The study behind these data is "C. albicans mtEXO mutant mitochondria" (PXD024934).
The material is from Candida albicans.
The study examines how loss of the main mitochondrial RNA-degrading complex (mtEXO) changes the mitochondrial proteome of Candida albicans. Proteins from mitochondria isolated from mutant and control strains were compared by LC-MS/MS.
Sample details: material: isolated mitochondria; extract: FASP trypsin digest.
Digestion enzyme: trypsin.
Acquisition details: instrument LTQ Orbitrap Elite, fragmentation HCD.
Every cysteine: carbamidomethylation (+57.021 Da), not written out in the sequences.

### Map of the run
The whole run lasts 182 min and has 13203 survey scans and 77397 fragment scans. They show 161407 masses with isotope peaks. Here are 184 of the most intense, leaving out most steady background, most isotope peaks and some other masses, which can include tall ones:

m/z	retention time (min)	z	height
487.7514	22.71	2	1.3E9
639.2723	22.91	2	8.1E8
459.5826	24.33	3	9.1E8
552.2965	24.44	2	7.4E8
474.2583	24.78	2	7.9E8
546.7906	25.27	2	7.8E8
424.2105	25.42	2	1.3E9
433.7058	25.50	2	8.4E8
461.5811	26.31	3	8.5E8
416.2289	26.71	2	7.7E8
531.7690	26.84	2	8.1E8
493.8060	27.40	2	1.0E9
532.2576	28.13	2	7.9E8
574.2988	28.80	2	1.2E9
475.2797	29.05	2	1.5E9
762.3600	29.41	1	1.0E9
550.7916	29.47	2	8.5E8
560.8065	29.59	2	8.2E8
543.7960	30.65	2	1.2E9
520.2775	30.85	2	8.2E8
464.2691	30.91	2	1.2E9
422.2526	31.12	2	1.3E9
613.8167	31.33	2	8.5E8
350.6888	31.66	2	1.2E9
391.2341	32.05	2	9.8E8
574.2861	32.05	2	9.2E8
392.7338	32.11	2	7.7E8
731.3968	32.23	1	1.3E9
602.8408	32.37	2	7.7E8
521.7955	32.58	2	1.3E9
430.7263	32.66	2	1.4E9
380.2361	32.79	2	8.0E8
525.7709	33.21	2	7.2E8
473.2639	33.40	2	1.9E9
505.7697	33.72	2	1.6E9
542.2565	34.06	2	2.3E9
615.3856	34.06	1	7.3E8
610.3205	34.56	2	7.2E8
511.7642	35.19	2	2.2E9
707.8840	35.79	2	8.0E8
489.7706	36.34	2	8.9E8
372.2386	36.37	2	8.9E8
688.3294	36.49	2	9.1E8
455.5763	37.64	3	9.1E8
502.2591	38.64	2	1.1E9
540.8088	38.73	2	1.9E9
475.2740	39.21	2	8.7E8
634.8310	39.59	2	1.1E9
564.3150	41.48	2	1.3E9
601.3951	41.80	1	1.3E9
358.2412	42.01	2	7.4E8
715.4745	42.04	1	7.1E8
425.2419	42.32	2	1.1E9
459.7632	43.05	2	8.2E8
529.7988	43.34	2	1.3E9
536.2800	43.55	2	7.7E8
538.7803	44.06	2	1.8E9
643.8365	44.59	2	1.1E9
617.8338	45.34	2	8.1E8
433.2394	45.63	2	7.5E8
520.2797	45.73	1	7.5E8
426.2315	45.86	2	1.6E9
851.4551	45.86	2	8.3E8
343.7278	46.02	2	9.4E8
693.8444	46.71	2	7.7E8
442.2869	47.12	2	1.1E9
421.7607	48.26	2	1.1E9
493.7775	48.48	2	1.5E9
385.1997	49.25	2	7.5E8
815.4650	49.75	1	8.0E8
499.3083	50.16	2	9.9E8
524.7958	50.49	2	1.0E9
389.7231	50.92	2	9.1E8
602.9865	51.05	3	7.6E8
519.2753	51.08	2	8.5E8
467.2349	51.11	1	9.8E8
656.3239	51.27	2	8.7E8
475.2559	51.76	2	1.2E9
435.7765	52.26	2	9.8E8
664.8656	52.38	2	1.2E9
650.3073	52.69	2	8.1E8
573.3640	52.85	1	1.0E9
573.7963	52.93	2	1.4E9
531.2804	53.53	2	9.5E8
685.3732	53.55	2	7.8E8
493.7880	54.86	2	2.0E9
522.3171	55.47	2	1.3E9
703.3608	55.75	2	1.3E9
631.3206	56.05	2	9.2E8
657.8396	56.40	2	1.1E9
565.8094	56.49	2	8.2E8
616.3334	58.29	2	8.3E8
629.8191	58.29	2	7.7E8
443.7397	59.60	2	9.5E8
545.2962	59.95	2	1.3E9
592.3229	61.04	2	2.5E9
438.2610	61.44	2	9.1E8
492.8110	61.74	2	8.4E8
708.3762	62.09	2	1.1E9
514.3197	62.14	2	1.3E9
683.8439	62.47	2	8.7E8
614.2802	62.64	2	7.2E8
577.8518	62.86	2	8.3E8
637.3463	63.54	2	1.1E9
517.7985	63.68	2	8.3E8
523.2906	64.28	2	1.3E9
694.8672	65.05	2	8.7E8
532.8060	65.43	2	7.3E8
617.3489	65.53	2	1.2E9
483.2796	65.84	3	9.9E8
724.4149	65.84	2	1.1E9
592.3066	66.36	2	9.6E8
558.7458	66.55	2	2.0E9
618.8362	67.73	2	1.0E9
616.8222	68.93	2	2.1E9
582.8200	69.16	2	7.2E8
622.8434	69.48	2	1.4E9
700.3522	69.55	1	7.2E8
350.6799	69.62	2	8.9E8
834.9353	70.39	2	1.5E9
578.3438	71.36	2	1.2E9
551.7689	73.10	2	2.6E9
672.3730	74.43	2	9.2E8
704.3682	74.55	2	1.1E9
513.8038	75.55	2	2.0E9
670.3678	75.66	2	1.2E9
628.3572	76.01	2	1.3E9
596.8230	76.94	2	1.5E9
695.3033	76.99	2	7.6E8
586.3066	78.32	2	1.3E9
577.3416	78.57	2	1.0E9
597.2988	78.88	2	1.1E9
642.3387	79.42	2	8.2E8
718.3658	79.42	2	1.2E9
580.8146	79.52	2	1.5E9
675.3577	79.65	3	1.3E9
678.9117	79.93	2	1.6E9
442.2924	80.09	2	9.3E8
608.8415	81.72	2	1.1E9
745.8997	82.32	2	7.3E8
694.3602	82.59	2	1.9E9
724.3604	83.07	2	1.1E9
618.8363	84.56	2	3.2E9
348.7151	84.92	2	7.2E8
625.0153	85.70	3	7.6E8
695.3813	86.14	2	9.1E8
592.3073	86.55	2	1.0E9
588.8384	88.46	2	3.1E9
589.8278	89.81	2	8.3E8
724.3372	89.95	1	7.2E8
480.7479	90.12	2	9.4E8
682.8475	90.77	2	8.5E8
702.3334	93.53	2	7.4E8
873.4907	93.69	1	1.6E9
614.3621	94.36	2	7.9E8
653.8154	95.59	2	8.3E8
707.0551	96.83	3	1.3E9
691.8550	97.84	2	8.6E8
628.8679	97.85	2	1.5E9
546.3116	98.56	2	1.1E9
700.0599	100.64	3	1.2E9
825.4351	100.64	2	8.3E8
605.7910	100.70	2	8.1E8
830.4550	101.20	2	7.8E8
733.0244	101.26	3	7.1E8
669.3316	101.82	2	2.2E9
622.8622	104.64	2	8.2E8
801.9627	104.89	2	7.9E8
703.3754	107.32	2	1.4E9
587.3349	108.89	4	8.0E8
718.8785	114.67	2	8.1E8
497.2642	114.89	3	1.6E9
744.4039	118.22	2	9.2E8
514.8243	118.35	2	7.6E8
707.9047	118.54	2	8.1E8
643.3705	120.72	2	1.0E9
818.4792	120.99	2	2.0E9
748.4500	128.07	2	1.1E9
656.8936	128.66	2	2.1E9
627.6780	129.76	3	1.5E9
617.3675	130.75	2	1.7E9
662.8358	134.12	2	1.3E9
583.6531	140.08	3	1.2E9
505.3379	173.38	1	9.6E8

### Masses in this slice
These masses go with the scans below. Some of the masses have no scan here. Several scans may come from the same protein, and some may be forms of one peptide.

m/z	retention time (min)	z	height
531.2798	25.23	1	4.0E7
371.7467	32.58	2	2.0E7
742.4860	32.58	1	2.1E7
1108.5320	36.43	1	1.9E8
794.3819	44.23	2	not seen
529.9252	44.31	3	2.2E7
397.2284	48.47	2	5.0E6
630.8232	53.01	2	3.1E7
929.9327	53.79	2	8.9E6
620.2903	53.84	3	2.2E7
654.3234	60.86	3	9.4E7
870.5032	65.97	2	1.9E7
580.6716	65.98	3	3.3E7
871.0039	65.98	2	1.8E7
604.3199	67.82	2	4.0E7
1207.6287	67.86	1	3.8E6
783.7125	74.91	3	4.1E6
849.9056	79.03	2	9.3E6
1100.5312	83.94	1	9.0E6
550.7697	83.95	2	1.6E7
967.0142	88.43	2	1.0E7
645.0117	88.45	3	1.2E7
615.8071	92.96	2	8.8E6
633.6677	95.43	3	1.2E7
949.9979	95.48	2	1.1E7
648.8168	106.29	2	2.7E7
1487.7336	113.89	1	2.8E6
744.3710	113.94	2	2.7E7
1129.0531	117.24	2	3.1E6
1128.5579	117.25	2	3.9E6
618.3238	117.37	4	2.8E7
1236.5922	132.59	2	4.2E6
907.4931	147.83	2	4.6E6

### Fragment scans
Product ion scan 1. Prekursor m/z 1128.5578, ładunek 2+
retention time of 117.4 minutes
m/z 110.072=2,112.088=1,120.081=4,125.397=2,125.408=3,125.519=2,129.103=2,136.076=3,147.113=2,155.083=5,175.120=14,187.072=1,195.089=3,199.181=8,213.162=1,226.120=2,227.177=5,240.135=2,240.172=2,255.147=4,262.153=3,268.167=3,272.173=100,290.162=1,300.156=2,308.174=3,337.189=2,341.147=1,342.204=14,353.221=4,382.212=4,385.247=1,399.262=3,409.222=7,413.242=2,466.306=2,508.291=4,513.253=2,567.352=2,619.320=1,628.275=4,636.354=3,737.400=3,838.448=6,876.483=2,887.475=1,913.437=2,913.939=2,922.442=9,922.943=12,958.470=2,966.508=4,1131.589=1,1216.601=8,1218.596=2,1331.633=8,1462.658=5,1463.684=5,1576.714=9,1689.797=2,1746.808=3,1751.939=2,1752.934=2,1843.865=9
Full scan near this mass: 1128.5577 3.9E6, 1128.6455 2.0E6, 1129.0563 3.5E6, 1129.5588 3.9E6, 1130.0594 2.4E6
Call: LIDAPGLNMDSYQTTQVFSR
Match confidence: 0.99
Peak labels: 112.088 imm(R-NH3); 120.081 imm(F); 136.076 imm(Y); 155.083 internal PG; 175.120 y1; 187.072 internal DA; 199.181 a2; 226.120 internal APG; 227.177 b2; 262.153 y2; 268.167 internal PGL; 300.156 internal IDA; 341.147 internal DAPG; 342.204 b3; 382.212 internal PGLN; 385.247 a4; 409.222 y3; 413.242 b4; 508.291 y4; 513.253 internal PGLNM; 619.320 y5-NH3; 628.275 internal PGLNMD; 636.354 y5; 737.400 y6; 838.448 y7; 913.437 y16-H2O^2+; 913.939 y16-H2O^2+ iso1; 922.442 y16^2+; 922.943 y16^2+ iso1; 966.508 y8; 1216.601 y10; 1331.633 y11; 1576.714 y13; 1689.797 y14; 1746.808 y15; 1843.865 y16

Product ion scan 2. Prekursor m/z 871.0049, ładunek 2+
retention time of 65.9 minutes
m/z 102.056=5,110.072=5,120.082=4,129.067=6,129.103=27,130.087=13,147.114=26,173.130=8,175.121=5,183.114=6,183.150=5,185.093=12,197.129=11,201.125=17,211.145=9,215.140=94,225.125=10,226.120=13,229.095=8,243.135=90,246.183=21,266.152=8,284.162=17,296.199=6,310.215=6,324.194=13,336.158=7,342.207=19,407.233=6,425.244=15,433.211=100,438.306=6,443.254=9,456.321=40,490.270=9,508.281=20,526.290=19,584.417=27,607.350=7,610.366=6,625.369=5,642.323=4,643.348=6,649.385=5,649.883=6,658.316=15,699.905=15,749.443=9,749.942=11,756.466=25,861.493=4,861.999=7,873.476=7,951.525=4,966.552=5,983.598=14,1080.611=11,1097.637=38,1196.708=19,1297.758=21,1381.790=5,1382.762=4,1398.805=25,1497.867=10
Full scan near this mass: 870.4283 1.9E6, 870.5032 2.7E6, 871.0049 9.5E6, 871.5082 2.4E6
Call: EIVTTVNNLGDKPIVK selected as M+1
Match confidence: 0.99
Peak labels: 102.056 a1; 129.103 y1-H2O; 130.087 y1-NH3; 147.114 y1; 173.130 internal VT-CO; 183.114 internal VT-H2O; 183.150 internal PI-CO; 201.125 internal VT; 211.145 internal PI; 215.140 a2; 225.125 b2-H2O; 229.095 internal NN; 243.135 b2; 246.183 y2; 310.215 internal PIV; 324.194 b3-H2O; 342.207 b3; 425.244 b4-H2O; 443.254 b4; 456.321 y4; 526.290 b5-H2O; 584.417 y5; 649.385 y12^2+; 649.883 y12^2+ iso1; 699.905 y13^2+; 749.443 y14^2+; 749.942 y14^2+ iso1; 756.466 y7; 861.493 p-H2O^2+; 861.999 p-NH3^2+; 983.598 y9; 1080.611 y10-NH3; 1097.637 y10; 1196.708 y11; 1297.758 y12; 1381.790 y13-NH3; 1398.805 y13; 1497.867 y14

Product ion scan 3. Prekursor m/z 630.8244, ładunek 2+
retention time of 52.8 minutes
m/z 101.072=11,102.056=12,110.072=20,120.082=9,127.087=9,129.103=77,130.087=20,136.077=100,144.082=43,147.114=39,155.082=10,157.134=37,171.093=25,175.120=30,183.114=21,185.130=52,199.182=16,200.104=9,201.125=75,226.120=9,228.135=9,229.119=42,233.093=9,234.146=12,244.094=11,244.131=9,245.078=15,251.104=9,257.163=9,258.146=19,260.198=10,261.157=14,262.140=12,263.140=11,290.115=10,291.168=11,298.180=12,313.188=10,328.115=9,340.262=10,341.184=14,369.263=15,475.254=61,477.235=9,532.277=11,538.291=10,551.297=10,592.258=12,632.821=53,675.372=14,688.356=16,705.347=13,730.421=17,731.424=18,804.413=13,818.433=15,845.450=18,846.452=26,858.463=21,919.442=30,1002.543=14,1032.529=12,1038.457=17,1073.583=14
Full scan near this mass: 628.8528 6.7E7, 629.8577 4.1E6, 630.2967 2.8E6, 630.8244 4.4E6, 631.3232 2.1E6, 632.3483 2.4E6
Call: EVIDESLPSGSK
Match confidence: 0.99
Peak labels: 102.056 a1; 129.103 y1-H2O; 130.087 y1-NH3; 147.114 y1; 201.125 a2; 229.119 b2; 234.146 y2; 291.168 y3; 298.180 internal SLP; 475.254 y5; 675.372 y7; 804.413 y8; 919.442 y9; 1032.529 y10

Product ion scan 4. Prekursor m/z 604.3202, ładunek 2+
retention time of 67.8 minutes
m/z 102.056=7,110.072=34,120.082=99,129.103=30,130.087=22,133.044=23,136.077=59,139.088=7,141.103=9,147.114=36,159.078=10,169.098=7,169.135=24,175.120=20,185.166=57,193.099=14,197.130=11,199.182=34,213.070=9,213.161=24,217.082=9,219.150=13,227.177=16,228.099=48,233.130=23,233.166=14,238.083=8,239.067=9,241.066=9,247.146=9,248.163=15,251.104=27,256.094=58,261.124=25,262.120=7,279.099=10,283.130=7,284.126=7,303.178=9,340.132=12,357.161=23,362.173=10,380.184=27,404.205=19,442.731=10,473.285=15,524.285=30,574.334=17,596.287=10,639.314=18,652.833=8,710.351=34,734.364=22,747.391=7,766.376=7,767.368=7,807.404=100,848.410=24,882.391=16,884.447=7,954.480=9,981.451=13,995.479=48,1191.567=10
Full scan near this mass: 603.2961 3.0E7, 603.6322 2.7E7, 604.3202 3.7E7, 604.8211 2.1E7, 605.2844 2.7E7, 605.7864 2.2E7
Call: IVFNCTGIGAR
Match confidence: 0.99
Peak labels: 120.082 imm(F); 133.044 imm(C(cam)); 175.120 y1; 185.166 a2; 213.161 b2; 303.178 y3; 473.285 y5; 574.334 y6; 734.364 y7; 848.410 y8; 995.479 y9
Likely interfering peptide: CPVFISGYHEQELTK (3+), giving 147.114 y1; 248.163 y2; 357.161 b3; 747.391 y6; 884.447 y7; 1191.567 y10

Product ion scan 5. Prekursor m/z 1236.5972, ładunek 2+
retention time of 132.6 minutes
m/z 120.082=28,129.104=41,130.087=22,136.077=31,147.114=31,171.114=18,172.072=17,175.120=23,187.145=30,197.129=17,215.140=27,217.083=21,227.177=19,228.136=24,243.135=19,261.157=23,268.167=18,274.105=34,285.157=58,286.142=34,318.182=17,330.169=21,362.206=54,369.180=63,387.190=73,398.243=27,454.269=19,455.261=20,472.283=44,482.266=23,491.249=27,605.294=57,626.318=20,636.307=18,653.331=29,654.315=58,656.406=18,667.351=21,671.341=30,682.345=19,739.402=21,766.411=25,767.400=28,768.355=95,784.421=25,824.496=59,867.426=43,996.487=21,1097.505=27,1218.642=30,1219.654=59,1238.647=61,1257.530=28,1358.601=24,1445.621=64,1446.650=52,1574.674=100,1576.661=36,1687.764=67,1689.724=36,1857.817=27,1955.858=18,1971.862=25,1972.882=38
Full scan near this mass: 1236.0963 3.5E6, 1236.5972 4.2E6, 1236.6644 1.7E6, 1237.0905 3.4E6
Call: IGDTINGLIESTCTEVYNETNK selected as M+1
Match confidence: 0.99
Peak labels: 129.104 y1-H2O; 130.087 y1-NH3; 136.077 imm(Y); 147.114 y1; 171.114 b2; 172.072 internal NG; 187.145 internal TI-CO; 197.129 internal TI-H2O; 215.140 internal TI; 217.083 internal DT; 227.177 internal LI; 228.136 internal IN; 243.135 internal IE; 261.157 y2; 274.105 internal GDT; 285.157 internal ING; 286.142 b3; 330.169 internal DTI; 362.206 y3; 369.180 b4-H2O; 387.190 b4; 398.243 internal INGL; 482.266 b5-H2O; 491.249 y4; 605.294 y5; 653.331 b7-H2O; 654.315 b7-NH3; 671.341 b7; 766.411 b8-H2O; 767.400 b8-NH3; 768.355 y6; 784.421 b8; 867.426 y7; 1097.505 y9; 1358.601 y11; 1445.621 y12; 1574.674 y13; 1687.764 y14

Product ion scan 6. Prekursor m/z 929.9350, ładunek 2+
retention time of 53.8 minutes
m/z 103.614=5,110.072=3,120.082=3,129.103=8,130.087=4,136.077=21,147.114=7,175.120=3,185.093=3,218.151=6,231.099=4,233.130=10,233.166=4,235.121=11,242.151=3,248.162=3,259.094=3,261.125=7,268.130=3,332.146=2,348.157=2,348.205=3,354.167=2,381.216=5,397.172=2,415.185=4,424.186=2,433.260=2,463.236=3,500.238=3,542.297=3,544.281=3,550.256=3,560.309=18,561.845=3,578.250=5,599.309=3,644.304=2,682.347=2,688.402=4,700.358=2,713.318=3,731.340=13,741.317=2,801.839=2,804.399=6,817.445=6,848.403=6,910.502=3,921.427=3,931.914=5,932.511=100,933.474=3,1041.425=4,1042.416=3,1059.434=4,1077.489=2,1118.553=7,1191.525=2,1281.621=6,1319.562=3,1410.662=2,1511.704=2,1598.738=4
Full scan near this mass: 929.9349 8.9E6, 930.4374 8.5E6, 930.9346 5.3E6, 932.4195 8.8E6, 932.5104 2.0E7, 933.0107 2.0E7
Call: YPSTEYWDEKPSQTK
Match confidence: 0.99
Peak labels: 129.103 y1-H2O; 130.087 y1-NH3; 136.077 imm(Y); 147.114 y1; 233.130 a2; 248.162 y2; 261.125 b2; 348.157 b3; 415.185 internal PSTE; 542.297 y5-H2O; 550.256 a5; 560.309 y5; 578.250 b5; 688.402 y6; 713.318 a6; 741.317 b6; 817.445 y7; 848.403 y14^2+; 921.427 p-NH3^2+; 1042.416 b8; 1118.553 y9; 1281.621 y10; 1410.662 y11; 1511.704 y12; 1598.738 y13

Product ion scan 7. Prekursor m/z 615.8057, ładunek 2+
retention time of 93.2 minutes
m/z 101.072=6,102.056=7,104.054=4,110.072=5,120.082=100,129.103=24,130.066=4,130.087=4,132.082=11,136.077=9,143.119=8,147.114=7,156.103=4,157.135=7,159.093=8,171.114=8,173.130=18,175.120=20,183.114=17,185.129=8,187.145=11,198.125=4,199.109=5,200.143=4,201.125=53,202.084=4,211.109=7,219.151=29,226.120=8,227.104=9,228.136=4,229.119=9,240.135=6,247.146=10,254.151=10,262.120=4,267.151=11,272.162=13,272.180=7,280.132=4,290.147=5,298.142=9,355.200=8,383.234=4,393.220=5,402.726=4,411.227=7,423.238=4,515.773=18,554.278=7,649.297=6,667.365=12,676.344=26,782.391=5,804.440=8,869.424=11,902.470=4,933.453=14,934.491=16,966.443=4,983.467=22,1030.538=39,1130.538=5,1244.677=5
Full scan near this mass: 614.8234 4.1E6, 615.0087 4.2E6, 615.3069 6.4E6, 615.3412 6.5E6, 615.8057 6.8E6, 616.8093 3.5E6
Call: VFNSDLMFTR selected as M+1
Match confidence: 0.99
Peak labels: 104.054 imm(M); 120.082 imm(F); 175.120 y1; 219.151 a2; 247.146 b2; 423.238 y3; 554.278 y4; 667.365 y5; 782.391 y6; 869.424 y7; 966.443 y8-NH3; 983.467 y8; 1130.538 y9

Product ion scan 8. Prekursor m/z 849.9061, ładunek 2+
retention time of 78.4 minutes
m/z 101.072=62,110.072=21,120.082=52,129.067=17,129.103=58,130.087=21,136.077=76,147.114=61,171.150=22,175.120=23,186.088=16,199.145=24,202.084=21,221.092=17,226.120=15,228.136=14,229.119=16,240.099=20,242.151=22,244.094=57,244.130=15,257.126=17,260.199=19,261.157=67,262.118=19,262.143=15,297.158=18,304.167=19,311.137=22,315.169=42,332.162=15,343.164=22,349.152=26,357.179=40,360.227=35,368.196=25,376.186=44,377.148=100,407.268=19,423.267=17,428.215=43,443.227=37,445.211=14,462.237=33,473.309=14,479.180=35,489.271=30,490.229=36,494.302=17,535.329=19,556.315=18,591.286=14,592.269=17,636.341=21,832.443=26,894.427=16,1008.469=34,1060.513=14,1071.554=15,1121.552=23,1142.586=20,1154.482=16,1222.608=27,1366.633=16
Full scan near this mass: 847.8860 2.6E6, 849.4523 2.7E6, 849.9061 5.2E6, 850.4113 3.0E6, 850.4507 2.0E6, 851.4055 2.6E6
Call: YGQQTLNEEFLNDK
Match confidence: 0.99
Peak labels: 101.072 imm(Q); 120.082 imm(F); 129.103 y1-H2O; 130.087 y1-NH3; 136.077 imm(Y); 147.114 y1; 221.092 b2; 244.130 y2-H2O; 262.143 y2; 343.164 internal LND; 349.152 b3; 357.179 internal LNE; 376.186 y3; 489.271 y4; 636.341 y5; 894.427 y7; 1008.469 y8; 1121.552 y9; 1222.608 y10

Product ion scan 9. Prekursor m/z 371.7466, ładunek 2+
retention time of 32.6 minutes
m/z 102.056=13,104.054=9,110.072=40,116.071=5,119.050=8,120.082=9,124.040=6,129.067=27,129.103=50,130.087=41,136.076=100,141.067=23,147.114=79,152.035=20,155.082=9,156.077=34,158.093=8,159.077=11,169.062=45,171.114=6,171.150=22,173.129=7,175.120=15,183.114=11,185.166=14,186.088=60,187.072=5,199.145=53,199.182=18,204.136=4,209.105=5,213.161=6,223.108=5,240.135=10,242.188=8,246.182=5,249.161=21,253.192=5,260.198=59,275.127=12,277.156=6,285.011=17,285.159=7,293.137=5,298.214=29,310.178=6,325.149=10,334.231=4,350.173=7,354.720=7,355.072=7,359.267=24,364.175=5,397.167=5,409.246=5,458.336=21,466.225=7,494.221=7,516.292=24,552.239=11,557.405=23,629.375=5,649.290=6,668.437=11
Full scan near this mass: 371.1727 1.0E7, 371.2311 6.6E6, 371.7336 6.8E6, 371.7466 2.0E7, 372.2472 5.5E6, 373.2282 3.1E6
Call: GQVVVIK
Match confidence: 0.99
Peak labels: 129.103 y1-H2O; 130.087 y1-NH3; 147.114 y1; 158.093 a2; 169.062 b2-NH3; 186.088 b2; 242.188 y2-H2O; 260.198 y2; 285.159 b3; 298.214 internal VVV; 359.267 y3; 458.336 y4; 557.405 y5; 668.437 y6-NH3

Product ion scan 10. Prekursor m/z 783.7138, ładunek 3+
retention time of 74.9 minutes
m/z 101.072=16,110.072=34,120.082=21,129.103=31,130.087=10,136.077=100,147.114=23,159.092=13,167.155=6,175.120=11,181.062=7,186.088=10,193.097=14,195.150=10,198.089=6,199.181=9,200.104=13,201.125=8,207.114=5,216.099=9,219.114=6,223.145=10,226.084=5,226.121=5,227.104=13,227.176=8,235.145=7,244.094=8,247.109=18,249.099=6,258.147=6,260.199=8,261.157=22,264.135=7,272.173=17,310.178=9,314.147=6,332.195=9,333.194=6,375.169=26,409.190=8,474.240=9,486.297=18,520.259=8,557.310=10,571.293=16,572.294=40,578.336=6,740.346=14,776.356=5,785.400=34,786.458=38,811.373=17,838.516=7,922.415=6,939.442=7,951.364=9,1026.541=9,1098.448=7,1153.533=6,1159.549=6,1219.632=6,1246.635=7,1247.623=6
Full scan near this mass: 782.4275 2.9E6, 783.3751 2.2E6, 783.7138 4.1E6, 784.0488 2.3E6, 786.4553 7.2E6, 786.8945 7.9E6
Call: ILIHNYGASGYGYQAGYGMANK selected as M+1
Match confidence: 0.90
Peak labels: 101.072 imm(Q); 110.072 imm(H); 129.103 y1-H2O; 130.087 y1-NH3; 136.077 imm(Y); 147.114 y1; 198.089 internal GAS-H2O; 199.181 a2; 216.099 internal GAS; 227.176 b2; 261.157 y2; 332.195 y3; 520.259 y5; 740.346 y7; 922.415 y9-NH3; 939.442 y9; 1026.541 b10; 1246.635 b12

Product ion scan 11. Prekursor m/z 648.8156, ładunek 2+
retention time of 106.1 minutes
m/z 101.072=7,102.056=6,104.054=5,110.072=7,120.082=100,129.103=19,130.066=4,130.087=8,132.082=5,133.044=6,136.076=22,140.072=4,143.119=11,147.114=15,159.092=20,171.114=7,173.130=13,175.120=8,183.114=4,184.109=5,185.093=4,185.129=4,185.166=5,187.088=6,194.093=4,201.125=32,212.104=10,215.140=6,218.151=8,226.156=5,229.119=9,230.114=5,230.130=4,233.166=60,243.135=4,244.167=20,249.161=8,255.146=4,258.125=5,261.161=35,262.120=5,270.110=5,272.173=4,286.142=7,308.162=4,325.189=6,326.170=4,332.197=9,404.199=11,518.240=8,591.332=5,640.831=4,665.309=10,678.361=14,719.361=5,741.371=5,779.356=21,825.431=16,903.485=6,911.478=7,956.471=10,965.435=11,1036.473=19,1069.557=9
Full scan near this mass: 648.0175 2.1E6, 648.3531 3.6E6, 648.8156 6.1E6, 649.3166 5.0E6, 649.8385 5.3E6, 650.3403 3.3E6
Call: FLAWNFNCPK
Match confidence: 0.99
Peak labels: 120.082 imm(F); 129.103 y1-H2O; 130.087 y1-NH3; 133.044 imm(C(cam)); 147.114 y1; 159.092 imm(W); 185.129 internal LA; 226.156 y2-H2O; 230.130 internal AW-CO; 233.166 a2; 244.167 y2; 258.125 internal AW; 261.161 b2; 262.120 internal NF; 332.197 b3; 404.199 y3; 518.240 y4; 665.309 y5; 779.356 y6; 965.435 y7; 1036.473 y8

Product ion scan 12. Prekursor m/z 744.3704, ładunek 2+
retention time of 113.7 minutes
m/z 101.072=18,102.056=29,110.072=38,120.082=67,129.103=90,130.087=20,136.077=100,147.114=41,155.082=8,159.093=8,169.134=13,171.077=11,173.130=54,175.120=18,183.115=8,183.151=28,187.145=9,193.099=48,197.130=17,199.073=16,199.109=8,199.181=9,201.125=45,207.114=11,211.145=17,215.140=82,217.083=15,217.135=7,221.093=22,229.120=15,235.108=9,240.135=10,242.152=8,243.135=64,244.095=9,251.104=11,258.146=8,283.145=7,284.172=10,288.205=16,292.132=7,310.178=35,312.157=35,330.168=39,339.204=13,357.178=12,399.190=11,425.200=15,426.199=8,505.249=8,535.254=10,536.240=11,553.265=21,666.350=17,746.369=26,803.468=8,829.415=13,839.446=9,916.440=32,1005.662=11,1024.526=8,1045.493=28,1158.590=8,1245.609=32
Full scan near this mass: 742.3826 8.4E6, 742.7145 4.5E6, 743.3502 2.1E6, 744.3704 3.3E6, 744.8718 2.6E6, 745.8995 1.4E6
Call: IESLESYLQDYK
Match confidence: 0.99
Peak labels: 101.072 imm(Q); 102.056 imm(E); 129.103 y1-H2O; 130.087 y1-NH3; 136.077 imm(Y); 147.114 y1; 173.130 internal SL-CO; 183.115 internal SL-H2O; 199.073 internal ES-H2O; 201.125 internal SL; 215.140 a2; 217.083 internal ES; 242.152 internal LQ; 243.135 b2; 244.095 internal QD; 251.104 internal SY; 310.178 y2; 312.157 b3-H2O; 330.168 b3; 357.178 internal LQD; 535.254 y4-H2O; 536.240 y4-NH3; 553.265 y4; 666.350 y5; 829.415 y6; 916.440 y7; 1045.493 y8; 1245.609 y10

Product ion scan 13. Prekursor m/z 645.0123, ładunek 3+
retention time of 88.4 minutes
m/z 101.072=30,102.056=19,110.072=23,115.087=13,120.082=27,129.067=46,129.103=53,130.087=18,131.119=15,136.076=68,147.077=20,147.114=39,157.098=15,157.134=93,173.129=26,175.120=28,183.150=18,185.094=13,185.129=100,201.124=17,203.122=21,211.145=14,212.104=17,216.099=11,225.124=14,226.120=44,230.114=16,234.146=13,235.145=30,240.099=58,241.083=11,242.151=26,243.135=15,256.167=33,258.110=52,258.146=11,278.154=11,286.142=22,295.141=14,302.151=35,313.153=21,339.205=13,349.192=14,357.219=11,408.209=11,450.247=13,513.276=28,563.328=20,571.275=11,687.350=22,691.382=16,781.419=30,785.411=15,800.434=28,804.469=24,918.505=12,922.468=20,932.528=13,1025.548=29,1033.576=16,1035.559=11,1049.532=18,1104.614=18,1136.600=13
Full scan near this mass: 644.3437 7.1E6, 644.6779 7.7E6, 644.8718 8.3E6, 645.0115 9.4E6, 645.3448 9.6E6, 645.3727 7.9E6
Call: EQLPSQLTLHTLYSSSK selected as M+1
Match confidence: 0.99
Peak labels: 101.072 imm(Q); 102.056 a1; 110.072 imm(H); 129.103 y1-H2O; 130.087 y1-NH3; 136.076 imm(Y); 147.114 y1; 230.114 a2; 234.146 y2; 240.099 b2-H2O; 241.083 b2-NH3; 258.110 b2; 286.142 y5^2+; 295.141 internal PSQ-H2O; 313.153 internal PSQ; 339.205 internal QLP; 408.209 y4; 571.275 y5; 781.419 y14^2+; 785.411 y7; 922.468 y8; 1035.559 y9; 1136.600 y10

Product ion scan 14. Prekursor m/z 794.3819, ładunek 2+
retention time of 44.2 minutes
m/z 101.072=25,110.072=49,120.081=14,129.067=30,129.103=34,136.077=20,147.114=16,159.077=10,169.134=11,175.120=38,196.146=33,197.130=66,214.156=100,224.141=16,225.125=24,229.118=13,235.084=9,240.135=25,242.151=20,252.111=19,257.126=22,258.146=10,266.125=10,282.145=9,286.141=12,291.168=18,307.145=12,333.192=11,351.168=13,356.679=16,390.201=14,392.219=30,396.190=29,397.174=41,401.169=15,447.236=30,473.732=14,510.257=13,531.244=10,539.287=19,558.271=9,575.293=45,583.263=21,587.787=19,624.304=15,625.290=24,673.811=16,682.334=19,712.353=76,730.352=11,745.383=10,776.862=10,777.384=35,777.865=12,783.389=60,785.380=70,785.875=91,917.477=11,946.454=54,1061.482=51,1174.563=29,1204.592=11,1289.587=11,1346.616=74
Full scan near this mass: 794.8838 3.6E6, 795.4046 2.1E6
Call: QIGDLDYAHQNSAR
Match confidence: 0.99
Peak labels: 101.072 a1; 110.072 imm(H); 136.077 imm(Y); 159.077 internal SA; 175.120 y1; 214.156 a2; 224.141 b2-H2O; 225.125 b2-NH3; 229.118 internal DL; 242.151 b2; 266.125 internal HQ; 282.145 b3-NH3; 286.141 internal IGD; 333.192 y3; 396.190 b4-H2O; 397.174 b4-NH3; 401.169 internal GDLD; 447.236 y4; 473.732 y8^2+; 510.257 b5-NH3; 531.244 y9^2+; 558.271 y5-NH3; 575.293 y5; 587.787 y10^2+; 624.304 b6-H2O; 625.290 b6-NH3; 673.811 y12^2+; 712.353 y6; 730.352 y13^2+; 783.389 y7; 785.380 p-H2O^2+; 785.875 p-NH3^2+; 946.454 y8; 1061.482 y9; 1174.563 y10; 1289.587 y11; 1346.616 y12

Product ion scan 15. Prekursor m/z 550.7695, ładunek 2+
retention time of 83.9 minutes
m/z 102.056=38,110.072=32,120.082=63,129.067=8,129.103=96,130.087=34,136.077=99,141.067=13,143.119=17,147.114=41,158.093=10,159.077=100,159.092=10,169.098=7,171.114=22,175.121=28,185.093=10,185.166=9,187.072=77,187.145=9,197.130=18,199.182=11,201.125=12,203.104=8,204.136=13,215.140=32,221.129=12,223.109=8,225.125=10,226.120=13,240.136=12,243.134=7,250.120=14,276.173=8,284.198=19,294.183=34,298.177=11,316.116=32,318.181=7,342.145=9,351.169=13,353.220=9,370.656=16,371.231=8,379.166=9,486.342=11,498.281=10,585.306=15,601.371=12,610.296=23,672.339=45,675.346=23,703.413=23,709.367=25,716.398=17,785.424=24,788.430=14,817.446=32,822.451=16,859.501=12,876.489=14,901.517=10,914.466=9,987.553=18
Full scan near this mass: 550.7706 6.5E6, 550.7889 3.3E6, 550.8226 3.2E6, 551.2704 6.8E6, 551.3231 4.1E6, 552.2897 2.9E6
Call: DAEISSGFFK
Match confidence: 0.99
Peak labels: 102.056 imm(E); 120.082 imm(F); 129.103 y1-H2O; 130.087 y1-NH3; 147.114 y1; 159.077 a2; 187.072 b2; 276.173 y2-H2O; 294.183 y2; 316.116 b3; 379.166 internal SSGF; 585.306 y5; 672.339 y6; 785.424 y7; 914.466 y8
Likely interfering peptide: LGLTDDVIVR (2+), giving 171.114 b2; 175.121 y1; 284.198 b3; 486.342 y4; 601.371 y5; 716.398 y6; 817.446 y7; 987.553 y9

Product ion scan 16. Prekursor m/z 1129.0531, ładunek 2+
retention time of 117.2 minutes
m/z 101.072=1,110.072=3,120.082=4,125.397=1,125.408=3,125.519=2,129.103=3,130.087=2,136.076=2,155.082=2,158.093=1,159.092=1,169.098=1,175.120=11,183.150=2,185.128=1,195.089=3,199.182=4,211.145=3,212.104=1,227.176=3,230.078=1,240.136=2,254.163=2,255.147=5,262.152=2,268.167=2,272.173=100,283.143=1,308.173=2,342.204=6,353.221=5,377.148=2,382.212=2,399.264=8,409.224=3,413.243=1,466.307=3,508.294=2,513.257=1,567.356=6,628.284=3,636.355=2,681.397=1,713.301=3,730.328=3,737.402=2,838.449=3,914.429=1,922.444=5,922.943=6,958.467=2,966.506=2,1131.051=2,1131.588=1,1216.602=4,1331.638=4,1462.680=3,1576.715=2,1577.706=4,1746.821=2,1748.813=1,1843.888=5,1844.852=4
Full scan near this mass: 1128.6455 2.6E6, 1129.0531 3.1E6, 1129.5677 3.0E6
Call: LIDAPGLNMDSYQTTQVFSR selected as M+1
Match confidence: 0.90
Close rivals: LIDAPGLN[Deamidated]MDSYQTTQVFSR, 0.05
A deamidated peptide is hard to tell from a heavier isotope of the unmodified one.
Peak labels under the best match: 101.072 imm(Q); 120.082 imm(F); 136.076 imm(Y); 158.093 y1-NH3; 175.120 y1; 199.182 a2; 227.176 b2; 262.152 y2; 268.167 internal PGL; 342.204 b3; 382.212 internal PGLN; 409.224 y3; 413.243 b4; 508.294 y4; 513.257 internal PGLNM; 628.284 internal PGLNMD; 636.355 y5; 737.402 y6; 838.449 y7; 922.444 y16^2+; 922.943 y16^2+ iso1; 966.506 y8; 1216.602 y10; 1331.638 y11; 1462.680 y12; 1576.715 y13; 1577.706 y13 iso1; 1746.821 y15; 1748.813 b16; 1843.888 y16

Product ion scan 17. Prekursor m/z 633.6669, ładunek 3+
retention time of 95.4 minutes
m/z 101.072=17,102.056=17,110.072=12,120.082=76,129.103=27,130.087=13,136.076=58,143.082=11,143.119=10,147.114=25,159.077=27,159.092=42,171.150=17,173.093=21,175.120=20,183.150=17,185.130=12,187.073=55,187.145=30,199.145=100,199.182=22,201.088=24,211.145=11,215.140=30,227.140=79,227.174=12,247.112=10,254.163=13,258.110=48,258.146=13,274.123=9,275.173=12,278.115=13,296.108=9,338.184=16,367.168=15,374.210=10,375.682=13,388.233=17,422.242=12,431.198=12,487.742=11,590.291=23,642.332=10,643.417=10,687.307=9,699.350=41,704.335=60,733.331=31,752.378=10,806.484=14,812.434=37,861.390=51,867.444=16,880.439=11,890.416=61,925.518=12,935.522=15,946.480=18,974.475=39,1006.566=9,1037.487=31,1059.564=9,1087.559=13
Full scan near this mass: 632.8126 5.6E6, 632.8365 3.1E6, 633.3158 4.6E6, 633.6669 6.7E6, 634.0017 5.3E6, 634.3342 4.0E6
Call: RPYSNDQLILGGYFQK
Match confidence: 0.99
Peak labels: 101.072 imm(Q); 120.082 imm(F); 129.103 y1-H2O; 130.087 y1-NH3; 136.076 imm(Y); 147.114 y1; 254.163 b2; 258.146 y2-NH3; 275.173 y2; 278.115 internal GGY; 367.168 b6^2+; 422.242 y3; 431.198 b7^2+; 487.742 b8^2+; 642.332 y5; 699.350 y6; 733.331 b6; 812.434 y7; 861.390 b7; 925.518 y8; 946.480 a8; 974.475 b8; 1059.564 a9; 1087.559 b9

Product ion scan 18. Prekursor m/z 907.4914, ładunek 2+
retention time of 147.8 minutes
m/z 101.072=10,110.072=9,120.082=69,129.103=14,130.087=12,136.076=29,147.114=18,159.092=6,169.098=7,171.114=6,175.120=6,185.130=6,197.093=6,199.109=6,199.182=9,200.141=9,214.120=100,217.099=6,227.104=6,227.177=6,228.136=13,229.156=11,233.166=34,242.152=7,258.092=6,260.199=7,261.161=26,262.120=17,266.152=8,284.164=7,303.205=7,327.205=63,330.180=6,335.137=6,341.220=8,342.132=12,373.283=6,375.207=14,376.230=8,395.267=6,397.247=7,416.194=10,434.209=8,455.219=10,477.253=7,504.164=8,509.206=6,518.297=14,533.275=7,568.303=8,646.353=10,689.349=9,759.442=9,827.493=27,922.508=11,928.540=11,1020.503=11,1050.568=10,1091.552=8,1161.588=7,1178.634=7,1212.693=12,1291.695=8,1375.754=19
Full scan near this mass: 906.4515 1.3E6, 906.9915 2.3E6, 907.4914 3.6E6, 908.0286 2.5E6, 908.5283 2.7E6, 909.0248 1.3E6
Call: FLFNLQQYLQSQGVK selected as M+1
Match confidence: 0.98
Peak labels: 101.072 imm(Q); 120.082 imm(F); 129.103 y1-H2O; 130.087 y1-NH3; 136.076 imm(Y); 147.114 y1; 229.156 y2-NH3; 233.166 a2; 261.161 b2; 303.205 y3; 375.207 internal LFN; 518.297 y5; 533.275 internal LQQY; 646.353 y6; 759.442 y7; 922.508 y8; 1050.568 y9; 1161.588 y10-NH3; 1178.634 y10

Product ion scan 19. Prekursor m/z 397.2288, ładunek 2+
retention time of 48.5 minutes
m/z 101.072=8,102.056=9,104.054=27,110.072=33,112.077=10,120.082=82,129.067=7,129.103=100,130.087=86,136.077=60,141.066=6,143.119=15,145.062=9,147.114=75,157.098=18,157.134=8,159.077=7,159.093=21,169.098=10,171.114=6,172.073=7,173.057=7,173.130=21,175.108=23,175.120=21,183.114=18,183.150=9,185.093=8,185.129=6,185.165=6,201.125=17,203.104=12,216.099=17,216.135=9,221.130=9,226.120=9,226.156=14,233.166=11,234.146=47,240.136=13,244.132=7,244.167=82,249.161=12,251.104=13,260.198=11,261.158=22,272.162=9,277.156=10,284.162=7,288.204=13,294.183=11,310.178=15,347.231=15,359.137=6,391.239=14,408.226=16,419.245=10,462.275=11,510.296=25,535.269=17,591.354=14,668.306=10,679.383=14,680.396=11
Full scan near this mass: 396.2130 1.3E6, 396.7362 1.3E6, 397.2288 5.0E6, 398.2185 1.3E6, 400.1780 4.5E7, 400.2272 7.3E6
Call: TTSLFPK
Match confidence: 0.95
Peak labels: 120.082 imm(F); 129.103 y1-H2O; 130.087 y1-NH3; 147.114 y1; 175.108 a2; 185.093 b2-H2O; 203.104 b2; 226.156 y2-H2O; 244.167 y2; 391.239 y3; 591.354 y5

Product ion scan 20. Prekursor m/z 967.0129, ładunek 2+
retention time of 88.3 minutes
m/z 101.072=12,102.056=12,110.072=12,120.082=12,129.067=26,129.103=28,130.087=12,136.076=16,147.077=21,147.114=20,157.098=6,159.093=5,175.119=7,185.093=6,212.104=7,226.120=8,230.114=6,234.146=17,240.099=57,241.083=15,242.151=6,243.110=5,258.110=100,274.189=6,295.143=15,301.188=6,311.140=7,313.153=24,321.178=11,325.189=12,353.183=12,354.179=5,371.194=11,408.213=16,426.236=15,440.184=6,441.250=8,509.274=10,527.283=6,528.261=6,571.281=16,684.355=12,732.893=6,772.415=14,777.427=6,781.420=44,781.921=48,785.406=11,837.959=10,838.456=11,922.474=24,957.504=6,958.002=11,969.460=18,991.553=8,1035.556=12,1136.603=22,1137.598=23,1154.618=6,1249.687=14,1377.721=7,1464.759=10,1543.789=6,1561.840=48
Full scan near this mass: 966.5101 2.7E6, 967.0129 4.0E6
Call: EQLPSQLTLHTLYSSSK selected as M+1
Match confidence: 0.99
Peak labels: 101.072 imm(Q); 102.056 a1; 110.072 imm(H); 129.103 y1-H2O; 130.087 y1-NH3; 136.076 imm(Y); 147.114 y1; 157.098 internal PS-CO; 185.093 internal PS; 230.114 a2; 234.146 y2; 240.099 b2-H2O; 241.083 b2-NH3; 242.151 internal QL; 258.110 b2; 295.143 internal PSQ-H2O; 313.153 internal PSQ; 321.178 y3; 353.183 b3-H2O; 371.194 b3; 408.213 y4; 426.236 internal QLPS; 509.274 y9-H2O^2+; 527.283 internal PSQLT; 571.281 y5; 684.355 y6; 732.893 y13^2+; 772.415 y14-H2O^2+; 781.420 y14^2+; 781.921 y14^2+ iso1; 785.406 y7; 837.959 y15^2+; 838.456 y15^2+ iso1; 922.474 y8; 957.504 p-H2O^2+; 958.002 p-NH3^2+; 1035.556 y9; 1136.603 y10; 1137.598 y10 iso1; 1249.687 y11; 1464.759 y13; 1561.840 y14

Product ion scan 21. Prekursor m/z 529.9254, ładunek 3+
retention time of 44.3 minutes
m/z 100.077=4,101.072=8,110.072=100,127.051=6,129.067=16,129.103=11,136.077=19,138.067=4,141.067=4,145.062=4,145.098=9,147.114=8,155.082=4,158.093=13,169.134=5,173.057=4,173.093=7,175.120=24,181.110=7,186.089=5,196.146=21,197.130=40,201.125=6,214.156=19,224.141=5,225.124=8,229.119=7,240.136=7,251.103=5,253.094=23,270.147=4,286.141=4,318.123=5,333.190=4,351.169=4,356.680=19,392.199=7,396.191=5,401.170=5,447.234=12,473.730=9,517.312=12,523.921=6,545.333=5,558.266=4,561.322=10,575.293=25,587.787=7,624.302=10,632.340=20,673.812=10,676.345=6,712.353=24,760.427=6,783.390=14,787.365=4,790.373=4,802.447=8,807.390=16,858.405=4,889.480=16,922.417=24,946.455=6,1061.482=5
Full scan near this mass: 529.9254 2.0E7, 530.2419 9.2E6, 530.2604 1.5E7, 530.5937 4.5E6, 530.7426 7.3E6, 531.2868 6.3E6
The same neutral mass as scan 14, in a different charge state and at about the same time. The peaks in common include scan 14's y5, y6, y7, y8, y8^2+, y9, y10^2+ and y12^2+.
Call: QIGDLDYAHQNSAR
Match confidence: 0.99
Peak labels: 101.072 a1; 110.072 imm(H); 136.077 imm(Y); 145.062 internal GD-CO; 158.093 y1-NH3; 173.057 internal GD; 175.120 y1; 201.125 internal DL-CO; 214.156 a2; 224.141 b2-H2O; 225.124 b2-NH3; 229.119 internal DL; 286.141 internal IGD; 333.190 y3; 356.680 y6^2+; 392.199 y7^2+; 396.191 b4-H2O; 401.170 internal GDLD; 447.234 y4; 473.730 y8^2+; 523.921 p-H2O^3+; 558.266 y5-NH3; 575.293 y5; 587.787 y10^2+; 624.302 b6-H2O; 673.812 y12^2+; 712.353 y6; 783.390 y7; 787.365 b7-H2O; 858.405 b8-H2O; 946.455 y8; 1061.482 y9
Likely interfering peptide: HDMDLICR (2+), giving 253.094 b2; 561.322 y4; 676.345 y5; 807.390 y6; 922.417 y7

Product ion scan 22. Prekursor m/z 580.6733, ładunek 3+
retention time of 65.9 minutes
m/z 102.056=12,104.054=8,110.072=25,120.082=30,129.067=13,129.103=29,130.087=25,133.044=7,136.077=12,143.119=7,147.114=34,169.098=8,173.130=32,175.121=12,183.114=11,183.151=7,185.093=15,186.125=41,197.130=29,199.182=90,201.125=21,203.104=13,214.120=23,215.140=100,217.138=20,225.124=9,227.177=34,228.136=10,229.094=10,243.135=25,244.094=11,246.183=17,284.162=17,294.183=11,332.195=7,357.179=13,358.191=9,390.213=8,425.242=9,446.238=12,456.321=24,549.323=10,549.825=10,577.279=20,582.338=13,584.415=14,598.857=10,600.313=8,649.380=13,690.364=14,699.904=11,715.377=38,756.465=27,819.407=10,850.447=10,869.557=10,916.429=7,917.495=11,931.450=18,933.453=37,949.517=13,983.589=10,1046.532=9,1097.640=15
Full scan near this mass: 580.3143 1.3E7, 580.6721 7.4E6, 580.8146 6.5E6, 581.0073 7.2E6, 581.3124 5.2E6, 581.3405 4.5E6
Call: EIVTTVNNLGDKPIVK
Match confidence: 0.99
Peak labels: 102.056 a1; 129.103 y1-H2O; 130.087 y1-NH3; 147.114 y1; 215.140 a2; 225.124 b2-H2O; 243.135 b2; 246.183 y2; 425.242 b4-H2O; 456.321 y4; 549.323 y10^2+; 549.825 y10^2+ iso1; 584.415 y5; 598.857 y11^2+; 649.380 y12^2+; 699.904 y13^2+; 756.465 y7; 869.557 y8; 983.589 y9; 1097.640 y10

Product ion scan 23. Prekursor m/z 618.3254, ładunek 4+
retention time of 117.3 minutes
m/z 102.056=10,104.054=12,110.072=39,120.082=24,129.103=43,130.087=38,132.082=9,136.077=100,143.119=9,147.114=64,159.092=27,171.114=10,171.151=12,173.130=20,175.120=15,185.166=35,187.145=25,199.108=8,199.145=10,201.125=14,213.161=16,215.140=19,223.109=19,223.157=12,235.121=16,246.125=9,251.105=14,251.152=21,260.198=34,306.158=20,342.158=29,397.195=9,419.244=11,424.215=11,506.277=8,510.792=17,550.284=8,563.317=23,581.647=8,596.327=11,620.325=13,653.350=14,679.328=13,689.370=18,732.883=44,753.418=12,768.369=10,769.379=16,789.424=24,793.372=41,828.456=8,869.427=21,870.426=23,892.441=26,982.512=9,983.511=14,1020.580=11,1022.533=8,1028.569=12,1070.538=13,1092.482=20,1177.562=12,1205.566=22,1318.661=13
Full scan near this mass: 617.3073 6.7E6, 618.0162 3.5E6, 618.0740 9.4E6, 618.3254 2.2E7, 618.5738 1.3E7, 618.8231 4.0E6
Call: APHIMENVLSWGDREPTYIIK selected as M+1
Match confidence: 0.99
Peak labels: 102.056 imm(E); 104.054 imm(M); 110.072 imm(H); 129.103 y1-H2O; 130.087 y1-NH3; 136.077 imm(Y); 147.114 y1; 159.092 imm(W); 171.114 internal PT-CO; 173.130 internal LS-CO; 185.166 internal VL-CO; 187.145 y3^2+; 199.108 internal PT; 201.125 internal LS; 213.161 internal VL; 223.157 internal HI-CO; 235.121 internal PH; 251.152 internal HI; 260.198 y2; 306.158 b3; 419.244 b4; 550.284 b5; 596.327 y10^2+; 679.328 b6; 689.370 y11^2+; 732.883 y12^2+; 789.424 y13^2+; 793.372 b7; 892.441 b8

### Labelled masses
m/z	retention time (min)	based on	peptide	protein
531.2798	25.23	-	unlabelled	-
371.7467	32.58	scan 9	GQVVVIK	IFG3
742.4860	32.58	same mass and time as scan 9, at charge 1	GQVVVIK	IFG3
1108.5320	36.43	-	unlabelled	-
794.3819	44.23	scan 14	QIGDLDYAHQNSAR	FZO1
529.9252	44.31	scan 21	QIGDLDYAHQNSAR	FZO1
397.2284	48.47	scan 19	TTSLFPK	IFG3
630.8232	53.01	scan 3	EVIDESLPSGSK	IFG3
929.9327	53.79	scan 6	YPSTEYWDEKPSQTK	IFG3
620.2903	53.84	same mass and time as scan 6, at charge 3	YPSTEYWDEKPSQTK	IFG3
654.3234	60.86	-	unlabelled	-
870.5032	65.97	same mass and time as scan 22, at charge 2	EIVTTVNNLGDKPIVK	FZO1
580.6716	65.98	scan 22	EIVTTVNNLGDKPIVK	FZO1
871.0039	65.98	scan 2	EIVTTVNNLGDKPIVK selected as M+1	FZO1
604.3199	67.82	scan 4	IVFNCTGIGAR	IFG3
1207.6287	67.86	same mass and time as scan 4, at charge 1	IVFNCTGIGAR	IFG3
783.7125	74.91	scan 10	ILIHNYGASGYGYQAGYGMANK selected as M+1	IFG3
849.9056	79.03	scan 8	YGQQTLNEEFLNDK	FZO1
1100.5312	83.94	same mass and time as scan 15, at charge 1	DAEISSGFFK	FZO1
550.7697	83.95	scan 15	DAEISSGFFK	FZO1
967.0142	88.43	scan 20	EQLPSQLTLHTLYSSSK selected as M+1	FZO1
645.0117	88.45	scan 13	EQLPSQLTLHTLYSSSK selected as M+1	FZO1
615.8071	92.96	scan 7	VFNSDLMFTR selected as M+1	FZO1
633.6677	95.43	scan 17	RPYSNDQLILGGYFQK	IFG3
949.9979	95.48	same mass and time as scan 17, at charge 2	RPYSNDQLILGGYFQK	IFG3
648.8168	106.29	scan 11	FLAWNFNCPK	IFG3
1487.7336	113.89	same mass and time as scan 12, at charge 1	IESLESYLQDYK	IFG3
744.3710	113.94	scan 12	IESLESYLQDYK	IFG3
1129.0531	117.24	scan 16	LIDAPGLNMDSYQTTQVFSR selected as M+1	FZO1
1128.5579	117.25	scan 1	LIDAPGLNMDSYQTTQVFSR	FZO1
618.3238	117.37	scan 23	APHIMENVLSWGDREPTYIIK selected as M+1	IFG3
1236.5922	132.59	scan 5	IGDTINGLIESTCTEVYNETNK selected as M+1	FZO1
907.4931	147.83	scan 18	FLFNLQQYLQSQGVK selected as M+1	IFG3

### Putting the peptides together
- Scans 1, 2, 5, 7, 8, 13, 14, 15, 16, 20, 21 and 22: 8 peptides of Mitofusin (FZO1, Q59P94). These scans cover residues 335-354, 538-575, 622-645, 710-726, 787-800 and 840-849 of its 874 residues.
- Scans 3, 4, 6, 9, 10, 11, 12, 17, 18, 19 and 23: 11 peptides of Ifg3p (IFG3, A0A1D8PMX7). These scans cover residues 92-130, 135-159, 179-189, 204-247, 266-272 and 315-336 of its 347 residues.